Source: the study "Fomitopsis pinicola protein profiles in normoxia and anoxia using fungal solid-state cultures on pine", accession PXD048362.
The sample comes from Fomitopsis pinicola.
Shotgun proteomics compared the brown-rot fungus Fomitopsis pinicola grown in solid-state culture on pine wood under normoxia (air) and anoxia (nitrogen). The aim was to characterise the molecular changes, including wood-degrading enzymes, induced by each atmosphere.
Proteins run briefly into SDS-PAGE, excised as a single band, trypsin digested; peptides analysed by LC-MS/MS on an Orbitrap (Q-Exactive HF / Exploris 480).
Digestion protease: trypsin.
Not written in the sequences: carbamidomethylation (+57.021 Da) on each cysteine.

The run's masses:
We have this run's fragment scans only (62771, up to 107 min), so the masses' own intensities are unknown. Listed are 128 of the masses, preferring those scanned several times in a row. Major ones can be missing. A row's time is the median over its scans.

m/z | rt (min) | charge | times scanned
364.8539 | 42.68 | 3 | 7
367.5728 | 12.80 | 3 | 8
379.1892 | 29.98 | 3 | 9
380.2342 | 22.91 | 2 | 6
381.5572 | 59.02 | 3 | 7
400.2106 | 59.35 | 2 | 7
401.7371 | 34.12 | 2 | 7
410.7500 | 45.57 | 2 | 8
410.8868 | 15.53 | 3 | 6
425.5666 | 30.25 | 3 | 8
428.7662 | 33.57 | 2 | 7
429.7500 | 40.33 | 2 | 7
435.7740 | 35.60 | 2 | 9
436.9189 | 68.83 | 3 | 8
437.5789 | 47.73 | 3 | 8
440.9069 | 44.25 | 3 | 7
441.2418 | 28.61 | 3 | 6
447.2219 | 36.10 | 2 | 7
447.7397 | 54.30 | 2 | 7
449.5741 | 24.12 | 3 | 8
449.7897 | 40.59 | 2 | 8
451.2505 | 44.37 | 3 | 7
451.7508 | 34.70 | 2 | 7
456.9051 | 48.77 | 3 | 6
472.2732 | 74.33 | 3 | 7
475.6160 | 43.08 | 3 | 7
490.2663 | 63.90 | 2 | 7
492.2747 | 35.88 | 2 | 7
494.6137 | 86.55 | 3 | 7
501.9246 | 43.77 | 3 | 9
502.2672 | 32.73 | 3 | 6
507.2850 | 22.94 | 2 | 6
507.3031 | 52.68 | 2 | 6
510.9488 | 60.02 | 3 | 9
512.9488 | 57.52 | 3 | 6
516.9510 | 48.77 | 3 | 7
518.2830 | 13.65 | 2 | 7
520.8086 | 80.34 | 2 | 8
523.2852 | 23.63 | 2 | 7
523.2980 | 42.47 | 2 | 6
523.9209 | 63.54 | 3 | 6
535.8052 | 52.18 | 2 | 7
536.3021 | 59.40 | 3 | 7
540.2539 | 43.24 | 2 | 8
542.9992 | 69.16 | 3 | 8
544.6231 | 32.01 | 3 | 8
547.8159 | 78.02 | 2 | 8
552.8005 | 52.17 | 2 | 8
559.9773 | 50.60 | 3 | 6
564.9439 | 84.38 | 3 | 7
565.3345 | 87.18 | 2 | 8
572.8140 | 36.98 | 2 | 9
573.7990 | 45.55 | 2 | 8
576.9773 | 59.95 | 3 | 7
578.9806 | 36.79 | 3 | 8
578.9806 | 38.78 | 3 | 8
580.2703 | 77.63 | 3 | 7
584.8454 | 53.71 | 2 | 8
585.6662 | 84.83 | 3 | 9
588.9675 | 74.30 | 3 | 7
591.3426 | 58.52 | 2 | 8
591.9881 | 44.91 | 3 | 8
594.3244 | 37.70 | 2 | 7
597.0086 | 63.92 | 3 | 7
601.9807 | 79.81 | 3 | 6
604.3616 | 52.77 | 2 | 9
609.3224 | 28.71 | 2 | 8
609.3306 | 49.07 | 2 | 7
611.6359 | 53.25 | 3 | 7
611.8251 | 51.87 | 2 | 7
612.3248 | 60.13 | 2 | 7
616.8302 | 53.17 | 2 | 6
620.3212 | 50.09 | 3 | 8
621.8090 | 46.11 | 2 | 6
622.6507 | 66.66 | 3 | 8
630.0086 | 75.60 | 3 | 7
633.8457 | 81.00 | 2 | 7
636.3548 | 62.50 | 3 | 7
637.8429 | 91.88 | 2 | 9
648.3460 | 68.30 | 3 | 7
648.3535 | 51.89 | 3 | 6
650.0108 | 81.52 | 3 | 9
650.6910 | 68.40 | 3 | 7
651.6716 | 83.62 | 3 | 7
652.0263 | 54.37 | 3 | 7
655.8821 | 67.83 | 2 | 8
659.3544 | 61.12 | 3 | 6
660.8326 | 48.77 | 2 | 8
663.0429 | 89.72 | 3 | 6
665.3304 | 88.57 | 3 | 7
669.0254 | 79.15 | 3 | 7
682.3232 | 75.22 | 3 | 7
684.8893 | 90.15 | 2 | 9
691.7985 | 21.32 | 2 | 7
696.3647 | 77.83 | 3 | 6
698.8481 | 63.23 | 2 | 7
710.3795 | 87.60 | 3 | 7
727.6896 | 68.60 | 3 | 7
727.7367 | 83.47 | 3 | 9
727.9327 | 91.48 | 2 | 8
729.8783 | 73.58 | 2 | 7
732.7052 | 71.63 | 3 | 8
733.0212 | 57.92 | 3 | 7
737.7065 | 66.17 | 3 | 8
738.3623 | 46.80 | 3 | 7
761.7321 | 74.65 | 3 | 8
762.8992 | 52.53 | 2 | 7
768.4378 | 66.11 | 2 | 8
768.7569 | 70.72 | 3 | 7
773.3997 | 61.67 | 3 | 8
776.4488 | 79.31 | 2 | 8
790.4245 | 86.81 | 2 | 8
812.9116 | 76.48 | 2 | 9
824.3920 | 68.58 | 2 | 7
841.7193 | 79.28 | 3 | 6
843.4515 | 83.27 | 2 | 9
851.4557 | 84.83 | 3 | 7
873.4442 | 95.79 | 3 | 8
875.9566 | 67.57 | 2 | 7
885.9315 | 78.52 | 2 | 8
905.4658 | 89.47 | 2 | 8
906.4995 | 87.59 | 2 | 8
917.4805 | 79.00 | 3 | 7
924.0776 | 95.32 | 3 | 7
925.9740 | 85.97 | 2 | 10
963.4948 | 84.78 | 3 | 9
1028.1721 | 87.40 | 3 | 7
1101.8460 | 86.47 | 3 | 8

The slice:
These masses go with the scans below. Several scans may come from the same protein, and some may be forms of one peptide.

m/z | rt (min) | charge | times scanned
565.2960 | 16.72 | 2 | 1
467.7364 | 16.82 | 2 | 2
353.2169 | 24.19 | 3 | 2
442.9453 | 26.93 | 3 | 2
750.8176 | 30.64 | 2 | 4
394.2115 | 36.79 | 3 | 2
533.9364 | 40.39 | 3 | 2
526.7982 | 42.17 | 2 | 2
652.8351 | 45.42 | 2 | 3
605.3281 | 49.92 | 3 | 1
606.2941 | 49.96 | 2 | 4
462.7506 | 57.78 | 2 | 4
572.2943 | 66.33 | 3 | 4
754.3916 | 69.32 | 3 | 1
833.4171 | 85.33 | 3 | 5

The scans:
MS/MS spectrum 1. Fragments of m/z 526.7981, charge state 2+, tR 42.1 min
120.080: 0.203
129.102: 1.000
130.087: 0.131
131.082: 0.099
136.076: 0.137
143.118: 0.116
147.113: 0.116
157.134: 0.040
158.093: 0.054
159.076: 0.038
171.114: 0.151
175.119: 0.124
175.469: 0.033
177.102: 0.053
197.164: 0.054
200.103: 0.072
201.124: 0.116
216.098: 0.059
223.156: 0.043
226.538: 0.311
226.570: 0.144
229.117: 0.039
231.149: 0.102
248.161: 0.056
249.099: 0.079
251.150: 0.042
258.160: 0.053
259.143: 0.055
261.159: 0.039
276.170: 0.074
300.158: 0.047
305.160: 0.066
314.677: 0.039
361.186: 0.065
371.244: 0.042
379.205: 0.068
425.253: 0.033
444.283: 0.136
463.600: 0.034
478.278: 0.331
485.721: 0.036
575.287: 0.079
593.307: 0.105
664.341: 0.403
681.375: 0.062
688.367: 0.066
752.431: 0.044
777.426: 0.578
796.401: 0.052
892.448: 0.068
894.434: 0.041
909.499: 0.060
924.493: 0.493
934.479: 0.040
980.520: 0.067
Suggested sequence: KFIADGVFR (confidence 99%)
From: 40S ribosomal protein S3 (FOMPIDRAFT_1021965, S8G1W2, Fomitopsis schrenkii)
Annotation:
120.080  imm. F
158.093  y1-17
175.119  y1
258.160  b2-18
259.143  b2-17
276.170  b2
300.158  internal IAD
305.160  y2-17
371.244  b3-18
478.278  y4
593.307  y5
664.341  y6
777.426  y7
924.493  y8
Further peaks fit a co-eluting peptide: SAGFLVDEGR, charge 2, m/z 525.76; its peaks: b2 159.076, b3 216.098, y3 361.186, y6 688.367, y8 892.448

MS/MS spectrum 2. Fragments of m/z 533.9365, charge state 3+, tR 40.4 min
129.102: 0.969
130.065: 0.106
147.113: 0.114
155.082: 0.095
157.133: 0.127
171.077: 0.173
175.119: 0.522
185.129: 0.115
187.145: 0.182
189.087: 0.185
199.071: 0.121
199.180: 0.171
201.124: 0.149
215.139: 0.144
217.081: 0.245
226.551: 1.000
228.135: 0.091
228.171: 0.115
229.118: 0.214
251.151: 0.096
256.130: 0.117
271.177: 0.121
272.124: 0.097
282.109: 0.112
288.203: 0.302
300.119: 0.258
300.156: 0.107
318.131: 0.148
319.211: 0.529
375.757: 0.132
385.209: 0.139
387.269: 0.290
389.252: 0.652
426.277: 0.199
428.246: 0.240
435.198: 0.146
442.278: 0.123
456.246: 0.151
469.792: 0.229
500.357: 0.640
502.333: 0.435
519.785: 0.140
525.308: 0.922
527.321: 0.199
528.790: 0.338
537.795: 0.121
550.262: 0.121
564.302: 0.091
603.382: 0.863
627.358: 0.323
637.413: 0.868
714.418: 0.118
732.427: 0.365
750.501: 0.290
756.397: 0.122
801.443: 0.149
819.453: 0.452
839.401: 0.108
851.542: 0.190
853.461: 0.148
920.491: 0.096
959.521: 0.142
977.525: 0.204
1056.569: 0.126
Suggested sequence: IM[Oxidation]KGWDPEGQLGPR (confidence 90%)
From: 40S ribosomal protein S3 (FOMPIDRAFT_1021965, S8G1W2, Fomitopsis schrenkii)
Annotation:
175.119  y1
442.278  y4
627.358  y6
756.397  y7
853.461  y8
Further peaks fit a co-eluting peptide: VKDLAPGTSETITLR, charge 3, m/z 534.30; its peaks: b2 228.171, y2 288.203, y3 389.252, y4 502.333, b5 527.321, y5 603.382, y6 732.427, y7 819.453, y9 977.525

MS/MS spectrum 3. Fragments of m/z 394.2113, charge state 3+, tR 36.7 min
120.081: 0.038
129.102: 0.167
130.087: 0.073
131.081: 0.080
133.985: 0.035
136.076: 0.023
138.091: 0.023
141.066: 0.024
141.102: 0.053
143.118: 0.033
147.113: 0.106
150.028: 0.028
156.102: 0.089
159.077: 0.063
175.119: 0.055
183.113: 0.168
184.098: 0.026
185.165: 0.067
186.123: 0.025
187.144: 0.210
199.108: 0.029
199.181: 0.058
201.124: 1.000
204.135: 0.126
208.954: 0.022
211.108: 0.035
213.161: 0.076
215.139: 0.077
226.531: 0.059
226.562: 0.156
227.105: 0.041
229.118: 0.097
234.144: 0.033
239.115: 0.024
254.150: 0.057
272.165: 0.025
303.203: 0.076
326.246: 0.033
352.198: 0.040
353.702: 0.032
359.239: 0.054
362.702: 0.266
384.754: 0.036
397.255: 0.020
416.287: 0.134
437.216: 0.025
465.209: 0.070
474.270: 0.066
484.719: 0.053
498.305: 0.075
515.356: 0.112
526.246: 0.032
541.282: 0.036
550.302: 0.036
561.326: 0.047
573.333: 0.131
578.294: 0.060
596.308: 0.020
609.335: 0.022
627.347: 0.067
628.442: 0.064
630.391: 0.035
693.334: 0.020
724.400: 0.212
Suggested sequence: unassigned

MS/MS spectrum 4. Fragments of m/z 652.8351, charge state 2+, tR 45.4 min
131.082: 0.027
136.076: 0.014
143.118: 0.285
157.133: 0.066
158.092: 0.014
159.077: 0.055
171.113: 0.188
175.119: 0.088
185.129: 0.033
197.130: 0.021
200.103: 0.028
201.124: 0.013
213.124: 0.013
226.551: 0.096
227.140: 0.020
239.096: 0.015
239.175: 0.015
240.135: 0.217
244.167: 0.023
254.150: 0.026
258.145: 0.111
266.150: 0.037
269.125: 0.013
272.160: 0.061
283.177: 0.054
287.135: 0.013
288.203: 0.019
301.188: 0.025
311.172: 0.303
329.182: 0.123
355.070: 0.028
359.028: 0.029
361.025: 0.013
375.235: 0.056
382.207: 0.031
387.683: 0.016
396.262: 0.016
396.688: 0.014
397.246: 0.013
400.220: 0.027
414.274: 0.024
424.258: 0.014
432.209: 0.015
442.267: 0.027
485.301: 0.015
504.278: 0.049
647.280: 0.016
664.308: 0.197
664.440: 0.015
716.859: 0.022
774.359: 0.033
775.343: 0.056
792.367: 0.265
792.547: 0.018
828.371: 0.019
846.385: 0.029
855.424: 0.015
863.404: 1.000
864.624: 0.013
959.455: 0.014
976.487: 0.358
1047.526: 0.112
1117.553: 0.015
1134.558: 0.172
Suggested sequence: GLSAIAQCESLR (confidence 99%)
From: 40S ribosomal protein S3 (FOMPIDRAFT_1021965, S8G1W2, Fomitopsis schrenkii)
Annotation:
131.082  internal SA-28
143.118  a2
157.133  internal AI-28
158.092  y1-17
159.077  internal SA
171.113  b2
175.119  y1
185.129  internal AI
200.103  internal AQ
201.124  internal LS
240.135  b3-18
254.150  internal LSA-18
258.145  b3
272.160  internal LSA
288.203  y2
301.188  a4
311.172  b4-18
329.182  b4
375.235  y3
387.683  y6-18^2
396.688  y6^2
414.274  a5
424.258  b5-18
432.209  y7^2
442.267  b5
504.278  y4
647.280  y5-17
664.308  y5
774.359  y6-18
775.343  y6-17
792.367  y6
846.385  y7-17
863.404  y7
959.455  y8-17
976.487  y8
1047.526  y9
1134.558  y10

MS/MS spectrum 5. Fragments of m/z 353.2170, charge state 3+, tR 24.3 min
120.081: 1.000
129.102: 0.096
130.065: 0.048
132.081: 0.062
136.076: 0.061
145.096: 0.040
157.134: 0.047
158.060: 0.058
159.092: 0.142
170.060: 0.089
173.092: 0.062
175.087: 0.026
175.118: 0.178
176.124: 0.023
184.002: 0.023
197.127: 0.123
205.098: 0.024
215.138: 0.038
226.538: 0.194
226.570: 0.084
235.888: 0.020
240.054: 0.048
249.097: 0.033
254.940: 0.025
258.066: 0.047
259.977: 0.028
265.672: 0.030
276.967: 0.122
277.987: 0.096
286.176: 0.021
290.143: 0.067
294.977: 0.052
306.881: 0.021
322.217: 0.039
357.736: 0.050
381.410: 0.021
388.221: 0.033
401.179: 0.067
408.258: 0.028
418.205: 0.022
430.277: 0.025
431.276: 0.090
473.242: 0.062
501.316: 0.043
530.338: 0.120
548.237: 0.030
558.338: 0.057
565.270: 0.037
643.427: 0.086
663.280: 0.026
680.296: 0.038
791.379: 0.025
Suggested sequence: ELTALVQKR (confidence 99%)
From: 40S ribosomal protein S3 (FOMPIDRAFT_1021965, S8G1W2, Fomitopsis schrenkii)
Annotation:
175.118  y1
215.138  a2
265.672  y4^2
322.217  y5^2
357.736  y6^2
408.258  y7^2
431.276  y3
530.338  y4
643.427  y5

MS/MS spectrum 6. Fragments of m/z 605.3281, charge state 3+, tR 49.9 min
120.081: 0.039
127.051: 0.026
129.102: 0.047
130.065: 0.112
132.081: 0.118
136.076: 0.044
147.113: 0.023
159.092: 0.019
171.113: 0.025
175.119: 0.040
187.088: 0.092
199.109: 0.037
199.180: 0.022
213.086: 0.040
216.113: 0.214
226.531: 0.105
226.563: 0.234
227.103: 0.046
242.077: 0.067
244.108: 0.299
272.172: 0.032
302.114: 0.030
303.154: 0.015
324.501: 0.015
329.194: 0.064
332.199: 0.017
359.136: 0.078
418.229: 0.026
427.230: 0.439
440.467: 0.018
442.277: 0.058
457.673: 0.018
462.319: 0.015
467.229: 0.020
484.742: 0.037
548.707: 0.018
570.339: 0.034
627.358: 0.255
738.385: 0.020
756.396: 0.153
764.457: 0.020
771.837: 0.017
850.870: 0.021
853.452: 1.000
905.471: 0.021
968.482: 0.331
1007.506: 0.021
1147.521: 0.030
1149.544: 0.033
Suggested sequence: VKIMKGWDPEGQLGPR via the M+3 peak (confidence 99%)
From: 40S ribosomal protein S3 (FOMPIDRAFT_1021965, S8G1W2, Fomitopsis schrenkii)
Annotation:
159.092  imm. W
171.113  internal LG
175.119  y1
199.109  internal PE-28
213.086  internal DP
216.113  internal GW-28
227.103  internal PE
244.108  internal GW
272.172  y2
302.114  internal WD
329.194  y3
359.136  internal GWD
418.229  y8-18^2
427.230  y8^2
442.277  y4
484.742  y9^2
570.339  y5
627.358  y6
738.385  y7-18
756.396  y7
853.452  y8
968.482  y9

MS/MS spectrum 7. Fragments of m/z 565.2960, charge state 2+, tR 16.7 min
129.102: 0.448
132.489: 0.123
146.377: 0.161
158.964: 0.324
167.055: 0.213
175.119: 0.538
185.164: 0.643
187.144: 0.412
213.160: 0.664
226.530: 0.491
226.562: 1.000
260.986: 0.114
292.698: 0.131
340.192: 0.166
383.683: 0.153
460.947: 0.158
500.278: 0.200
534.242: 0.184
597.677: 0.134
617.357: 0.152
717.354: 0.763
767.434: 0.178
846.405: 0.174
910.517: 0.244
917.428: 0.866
Suggested sequence: IVAEPTSEQR (confidence 90%)
From: 40S ribosomal protein S3 (FOMPIDRAFT_1021965, S8G1W2, Fomitopsis schrenkii)
Annotation:
175.119  y1
185.164  a2
213.160  b2
717.354  y6
917.428  y8

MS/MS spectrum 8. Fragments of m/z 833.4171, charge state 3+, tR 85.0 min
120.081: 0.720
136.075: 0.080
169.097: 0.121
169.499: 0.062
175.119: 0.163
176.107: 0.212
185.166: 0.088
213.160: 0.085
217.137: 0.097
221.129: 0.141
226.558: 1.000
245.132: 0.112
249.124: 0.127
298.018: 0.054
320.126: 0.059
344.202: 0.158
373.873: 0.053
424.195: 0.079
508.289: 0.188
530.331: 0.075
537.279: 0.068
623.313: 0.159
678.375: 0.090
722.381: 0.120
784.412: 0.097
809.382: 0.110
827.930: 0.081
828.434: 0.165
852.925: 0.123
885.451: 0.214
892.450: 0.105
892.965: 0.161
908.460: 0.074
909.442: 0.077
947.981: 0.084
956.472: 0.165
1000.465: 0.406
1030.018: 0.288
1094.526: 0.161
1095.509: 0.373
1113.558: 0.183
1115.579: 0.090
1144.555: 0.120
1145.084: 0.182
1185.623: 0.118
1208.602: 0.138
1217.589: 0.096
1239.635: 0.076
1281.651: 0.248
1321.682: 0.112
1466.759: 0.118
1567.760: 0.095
Suggested sequence: FTDGFIIHTGQPAIDYVDYAVR (confidence 99%)
From: 40S ribosomal protein S3 (FOMPIDRAFT_1021965, S8G1W2, Fomitopsis schrenkii)
Annotation:
120.081  imm. F
136.075  imm. Y
175.119  y1
221.129  a2
249.124  b2
320.126  internal DGF
424.195  internal HTGQ
508.289  y4
623.313  y5
722.381  y6
852.925  y15^2
885.451  y7
1000.465  y8
1113.558  y9
1217.589  b11
1281.651  y11
1567.760  y14

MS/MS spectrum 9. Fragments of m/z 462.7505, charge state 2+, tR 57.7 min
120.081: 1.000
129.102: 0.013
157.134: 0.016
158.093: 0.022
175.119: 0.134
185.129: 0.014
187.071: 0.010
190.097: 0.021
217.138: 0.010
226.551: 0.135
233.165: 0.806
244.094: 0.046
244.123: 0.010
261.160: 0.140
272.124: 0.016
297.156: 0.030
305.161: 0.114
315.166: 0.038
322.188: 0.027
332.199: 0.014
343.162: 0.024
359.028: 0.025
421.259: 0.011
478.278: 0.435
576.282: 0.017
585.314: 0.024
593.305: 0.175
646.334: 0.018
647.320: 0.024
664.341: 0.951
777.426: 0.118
Compared with scan 1, the neutral mass is about 128.10 Da lighter. The peaks in common include scan 1's y1, y4, y5, y6 and y7.
Suggested sequence: FIADGVFR (confidence 99%)
From: 40S ribosomal protein S3 (FOMPIDRAFT_1021965, S8G1W2, Fomitopsis schrenkii)
Annotation:
120.081  imm. F
157.134  internal IA-28
158.093  y1-17
175.119  y1
185.129  internal IA
187.071  internal AD
233.165  a2
244.094  internal ADG
261.160  b2
272.124  internal DGV
297.156  y5^2
305.161  y2-17
322.188  y2
332.199  b3
343.162  internal ADGV
421.259  y3
478.278  y4
576.282  y5-17
593.305  y5
646.334  y6-18
647.320  y6-17
664.341  y6
777.426  y7

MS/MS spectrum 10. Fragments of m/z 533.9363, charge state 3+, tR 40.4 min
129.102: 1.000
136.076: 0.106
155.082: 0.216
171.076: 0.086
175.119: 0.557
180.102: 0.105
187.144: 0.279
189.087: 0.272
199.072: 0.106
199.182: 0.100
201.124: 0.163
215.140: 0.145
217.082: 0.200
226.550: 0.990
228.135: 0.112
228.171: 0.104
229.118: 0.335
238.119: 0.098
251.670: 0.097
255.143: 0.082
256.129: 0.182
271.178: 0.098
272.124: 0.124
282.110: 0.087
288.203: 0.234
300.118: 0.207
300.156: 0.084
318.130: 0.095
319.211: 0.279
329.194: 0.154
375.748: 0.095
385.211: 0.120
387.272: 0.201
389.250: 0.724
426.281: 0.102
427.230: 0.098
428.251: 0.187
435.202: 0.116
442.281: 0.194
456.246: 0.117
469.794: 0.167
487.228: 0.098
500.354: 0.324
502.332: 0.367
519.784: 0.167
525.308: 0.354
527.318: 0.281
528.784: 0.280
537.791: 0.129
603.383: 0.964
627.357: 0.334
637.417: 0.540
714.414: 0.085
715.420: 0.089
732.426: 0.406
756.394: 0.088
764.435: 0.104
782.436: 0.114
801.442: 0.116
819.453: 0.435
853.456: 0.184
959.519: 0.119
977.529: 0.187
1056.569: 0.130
The same precursor as scan 2 and at about the same time. The peaks in common include that scan's y1, y4, y6, y7 and y8.
Suggested sequence: IM[Oxidation]KGWDPEGQLGPR (confidence 90%)
From: 40S ribosomal protein S3 (FOMPIDRAFT_1021965, S8G1W2, Fomitopsis schrenkii)
Annotation:
175.119  y1
255.143  y2-17
329.194  y3
427.230  y8^2
442.281  y4
487.228  b8^2
627.357  y6
756.394  y7
853.456  y8
Further peaks fit a co-eluting peptide: VKDLAPGTSETITLR, charge 3, m/z 534.30; its peaks: b2 228.171, y2 288.203, y3 389.250, y4 502.332, b5 527.318, y5 603.383, y6 732.426, b8 782.436, y7 819.453, y9 977.529

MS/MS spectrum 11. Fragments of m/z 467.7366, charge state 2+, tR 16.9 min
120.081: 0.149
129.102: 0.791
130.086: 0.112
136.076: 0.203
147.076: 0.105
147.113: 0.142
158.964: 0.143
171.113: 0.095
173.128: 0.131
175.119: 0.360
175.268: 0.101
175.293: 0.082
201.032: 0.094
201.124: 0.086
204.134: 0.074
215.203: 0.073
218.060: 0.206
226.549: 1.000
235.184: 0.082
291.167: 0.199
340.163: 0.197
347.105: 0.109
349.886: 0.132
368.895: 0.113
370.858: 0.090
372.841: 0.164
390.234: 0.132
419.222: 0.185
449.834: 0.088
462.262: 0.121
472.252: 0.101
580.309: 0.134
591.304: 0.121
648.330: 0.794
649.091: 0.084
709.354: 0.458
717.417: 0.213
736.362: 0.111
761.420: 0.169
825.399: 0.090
Suggested sequence: GCEVVVSGK (confidence 99%)
From: 40S ribosomal protein S3 (FOMPIDRAFT_1021965, S8G1W2, Fomitopsis schrenkii)
Annotation:
129.102  y1-18
130.086  y1-17
147.113  y1
204.134  y2
218.060  b2
291.167  y3
347.105  b3
390.234  y4
717.417  y7

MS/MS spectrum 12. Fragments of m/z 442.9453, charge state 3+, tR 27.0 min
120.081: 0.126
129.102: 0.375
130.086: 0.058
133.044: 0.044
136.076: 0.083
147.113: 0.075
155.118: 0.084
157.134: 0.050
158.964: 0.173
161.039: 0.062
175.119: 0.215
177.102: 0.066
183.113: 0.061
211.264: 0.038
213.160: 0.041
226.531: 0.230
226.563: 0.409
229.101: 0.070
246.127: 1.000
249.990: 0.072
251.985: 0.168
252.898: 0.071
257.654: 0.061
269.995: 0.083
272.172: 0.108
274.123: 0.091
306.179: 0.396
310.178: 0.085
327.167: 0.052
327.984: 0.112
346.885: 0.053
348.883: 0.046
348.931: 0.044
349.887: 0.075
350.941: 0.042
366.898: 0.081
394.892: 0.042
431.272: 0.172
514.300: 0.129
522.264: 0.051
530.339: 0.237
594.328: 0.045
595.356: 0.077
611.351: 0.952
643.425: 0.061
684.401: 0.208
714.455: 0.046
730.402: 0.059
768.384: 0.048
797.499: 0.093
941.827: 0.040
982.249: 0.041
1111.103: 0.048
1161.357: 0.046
Against scan 5, the neutral mass is about 269.18 Da heavier. Recurring here: that scan's y1, y3, y4 and y5.
Suggested sequence: IRELTALVQKR (confidence 99%)
From: 40S ribosomal protein S3 (FOMPIDRAFT_1021965, S8G1W2, Fomitopsis schrenkii)
Annotation:
175.119  y1
431.272  y3
530.339  y4
595.356  b5-18
643.425  y5
684.401  b6
714.455  y6

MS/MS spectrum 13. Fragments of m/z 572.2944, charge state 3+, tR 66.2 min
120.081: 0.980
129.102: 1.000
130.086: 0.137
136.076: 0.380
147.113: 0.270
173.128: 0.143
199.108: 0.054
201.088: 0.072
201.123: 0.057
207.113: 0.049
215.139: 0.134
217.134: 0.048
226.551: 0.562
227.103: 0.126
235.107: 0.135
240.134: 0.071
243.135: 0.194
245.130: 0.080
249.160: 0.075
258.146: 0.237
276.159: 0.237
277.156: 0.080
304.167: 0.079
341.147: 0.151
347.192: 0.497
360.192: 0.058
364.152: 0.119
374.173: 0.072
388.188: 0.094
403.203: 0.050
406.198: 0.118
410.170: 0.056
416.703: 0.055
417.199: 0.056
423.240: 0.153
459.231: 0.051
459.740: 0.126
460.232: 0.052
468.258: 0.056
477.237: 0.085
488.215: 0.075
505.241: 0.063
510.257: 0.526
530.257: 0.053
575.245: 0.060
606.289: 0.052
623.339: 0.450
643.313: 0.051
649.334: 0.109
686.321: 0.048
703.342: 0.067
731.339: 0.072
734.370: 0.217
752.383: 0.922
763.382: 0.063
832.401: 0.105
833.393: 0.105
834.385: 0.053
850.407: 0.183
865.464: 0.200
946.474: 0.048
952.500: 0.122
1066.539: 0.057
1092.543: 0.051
Suggested sequence: FKFPENSLELYAEK (confidence 99%)
From: 40S ribosomal protein S3 (FOMPIDRAFT_1021965, S8G1W2, Fomitopsis schrenkii)
Annotation:
120.081  imm. F
129.102  y1-18
130.086  y1-17
136.076  imm. Y
147.113  y1
173.128  internal SL-28
199.108  internal PE-28
201.088  internal AE
201.123  internal SL
207.113  internal YA-28
215.139  internal LE-28
217.134  internal FP-28
227.103  internal PE
235.107  internal YA
243.135  internal LE
245.130  internal FP
249.160  internal LY-28
258.146  y2-18
276.159  y2
277.156  internal LY
341.147  internal PEN
347.192  y3
364.152  internal YAE
374.173  internal FPE
388.188  internal ELY-18
406.198  internal ELY
416.703  b7-18^2
417.199  b7-17^2
423.240  b3
477.237  internal ELYA
488.215  internal FPEN
510.257  y4
623.339  y5
649.334  b5
734.370  y6-18
752.383  y6
763.382  b6
832.401  b7-18
833.393  b7-17
850.407  b7
865.464  y7
946.474  b8-17
952.500  y8
1066.539  y9
1092.543  b9

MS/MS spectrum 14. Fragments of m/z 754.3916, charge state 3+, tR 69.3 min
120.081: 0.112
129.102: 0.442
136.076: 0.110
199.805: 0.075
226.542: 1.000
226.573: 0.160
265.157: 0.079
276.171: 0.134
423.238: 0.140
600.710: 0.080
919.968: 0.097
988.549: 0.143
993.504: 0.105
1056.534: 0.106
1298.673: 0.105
Suggested sequence: FKFPENSLELYAEKVQYR (confidence 60%) / something unlisted (confidence 40%)
From: 40S ribosomal protein S3 (FOMPIDRAFT_1021965, S8G1W2, Fomitopsis schrenkii), if the peptide is right
Annotation:
120.081  imm. F
136.076  imm. Y
276.171  b2
423.238  b3
919.968  y15^2
993.504  y16^2
1298.673  y10

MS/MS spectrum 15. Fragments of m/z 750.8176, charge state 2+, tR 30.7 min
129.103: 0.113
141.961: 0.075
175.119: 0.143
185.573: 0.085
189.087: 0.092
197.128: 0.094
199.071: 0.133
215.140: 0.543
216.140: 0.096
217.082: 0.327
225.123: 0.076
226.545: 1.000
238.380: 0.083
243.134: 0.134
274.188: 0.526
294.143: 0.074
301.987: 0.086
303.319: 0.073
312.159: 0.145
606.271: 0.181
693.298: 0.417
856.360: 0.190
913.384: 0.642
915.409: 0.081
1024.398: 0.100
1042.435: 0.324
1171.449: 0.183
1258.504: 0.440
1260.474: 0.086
Suggested sequence: ELSEEGYSGCDVR (confidence 99%)
From: 40S ribosomal protein S3 (FOMPIDRAFT_1021965, S8G1W2, Fomitopsis schrenkii)
Annotation:
175.119  y1
189.087  internal SE-28
199.071  internal SE-18
215.140  a2
217.082  internal SE
225.123  b2-18
243.134  b2
274.188  y2
312.159  b3-18
606.271  y5
693.298  y6
856.360  y7
913.384  y8
1042.435  y9
1258.504  y11

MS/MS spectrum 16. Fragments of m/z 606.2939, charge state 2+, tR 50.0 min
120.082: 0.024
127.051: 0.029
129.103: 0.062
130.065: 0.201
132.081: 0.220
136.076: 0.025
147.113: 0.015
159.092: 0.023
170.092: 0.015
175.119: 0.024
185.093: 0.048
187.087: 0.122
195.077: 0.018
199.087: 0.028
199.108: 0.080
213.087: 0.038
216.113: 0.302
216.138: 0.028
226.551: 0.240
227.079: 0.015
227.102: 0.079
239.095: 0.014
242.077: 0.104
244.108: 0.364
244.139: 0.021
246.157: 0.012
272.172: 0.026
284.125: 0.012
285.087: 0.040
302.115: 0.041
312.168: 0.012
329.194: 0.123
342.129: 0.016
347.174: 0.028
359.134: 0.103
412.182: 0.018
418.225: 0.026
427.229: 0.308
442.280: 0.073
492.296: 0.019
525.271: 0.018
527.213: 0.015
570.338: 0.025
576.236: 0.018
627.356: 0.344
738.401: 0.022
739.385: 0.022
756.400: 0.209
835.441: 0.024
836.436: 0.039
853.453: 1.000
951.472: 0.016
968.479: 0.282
Against scan 10, the neutral mass is about 388.21 Da lighter. Shared peaks include that scan's y1, y3, y4, y6, y7, y8 and y8^2.
Suggested sequence: GWDPEGQLGPR (confidence 99%)
From: 40S ribosomal protein S3 (FOMPIDRAFT_1021965, S8G1W2, Fomitopsis schrenkii)
Annotation:
159.092  imm. W
175.119  y1
185.093  internal DP-28
199.108  internal PE-28
213.087  internal DP
216.113  a2
227.102  internal PE
244.108  b2
272.172  y2
284.125  internal PEG
302.115  internal WD
312.168  y3-17
329.194  y3
342.129  internal DPE
359.134  b3
412.182  internal PEGQ
418.225  y8-18^2
427.229  y8^2
442.280  y4
525.271  internal PEGQL
570.338  y5
627.356  y6
756.400  y7
835.441  y8-18
853.453  y8
968.479  y9

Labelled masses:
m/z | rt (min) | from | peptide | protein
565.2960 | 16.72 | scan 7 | IVAEPTSEQR | 40S ribosomal protein S3 (S8G1W2)
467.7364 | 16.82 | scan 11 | GCEVVVSGK | 40S ribosomal protein S3 (S8G1W2)
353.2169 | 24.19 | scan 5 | ELTALVQKR | 40S ribosomal protein S3 (S8G1W2)
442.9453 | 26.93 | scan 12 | IRELTALVQKR | 40S ribosomal protein S3 (S8G1W2)
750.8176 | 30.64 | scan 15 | ELSEEGYSGCDVR | 40S ribosomal protein S3 (S8G1W2)
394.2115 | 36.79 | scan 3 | unlabelled | -
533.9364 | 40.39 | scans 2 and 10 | IM[Oxidation]KGWDPEGQLGPR | 40S ribosomal protein S3 (S8G1W2)
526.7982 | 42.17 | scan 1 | KFIADGVFR | 40S ribosomal protein S3 (S8G1W2)
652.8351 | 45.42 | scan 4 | GLSAIAQCESLR | 40S ribosomal protein S3 (S8G1W2)
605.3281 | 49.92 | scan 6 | VKIMKGWDPEGQLGPR via the M+3 peak | 40S ribosomal protein S3 (S8G1W2)
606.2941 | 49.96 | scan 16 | GWDPEGQLGPR | 40S ribosomal protein S3 (S8G1W2)
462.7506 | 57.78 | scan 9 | FIADGVFR | 40S ribosomal protein S3 (S8G1W2)
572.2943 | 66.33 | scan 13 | FKFPENSLELYAEK | 40S ribosomal protein S3 (S8G1W2)
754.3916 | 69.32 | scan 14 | FKFPENSLELYAEKVQYR (uncertain) | 40S ribosomal protein S3 (S8G1W2), if the peptide is right
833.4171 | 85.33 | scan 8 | FTDGFIIHTGQPAIDYVDYAVR | 40S ribosomal protein S3 (S8G1W2)

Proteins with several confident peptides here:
- Scans 1, 2, 4, 5, 6, 7, 8, 9, 10, 11, 12, 13, 15 and 16: 13 peptides of 40S ribosomal protein S3 (FOMPIDRAFT_1021965, S8G1W2, Fomitopsis schrenkii). These scans cover residues 10-18, 28-40, 66-90, 95-106, 133-141, 152-173, 186-201 and 218-227 of its 263 residues. Scan 14 may belong here too.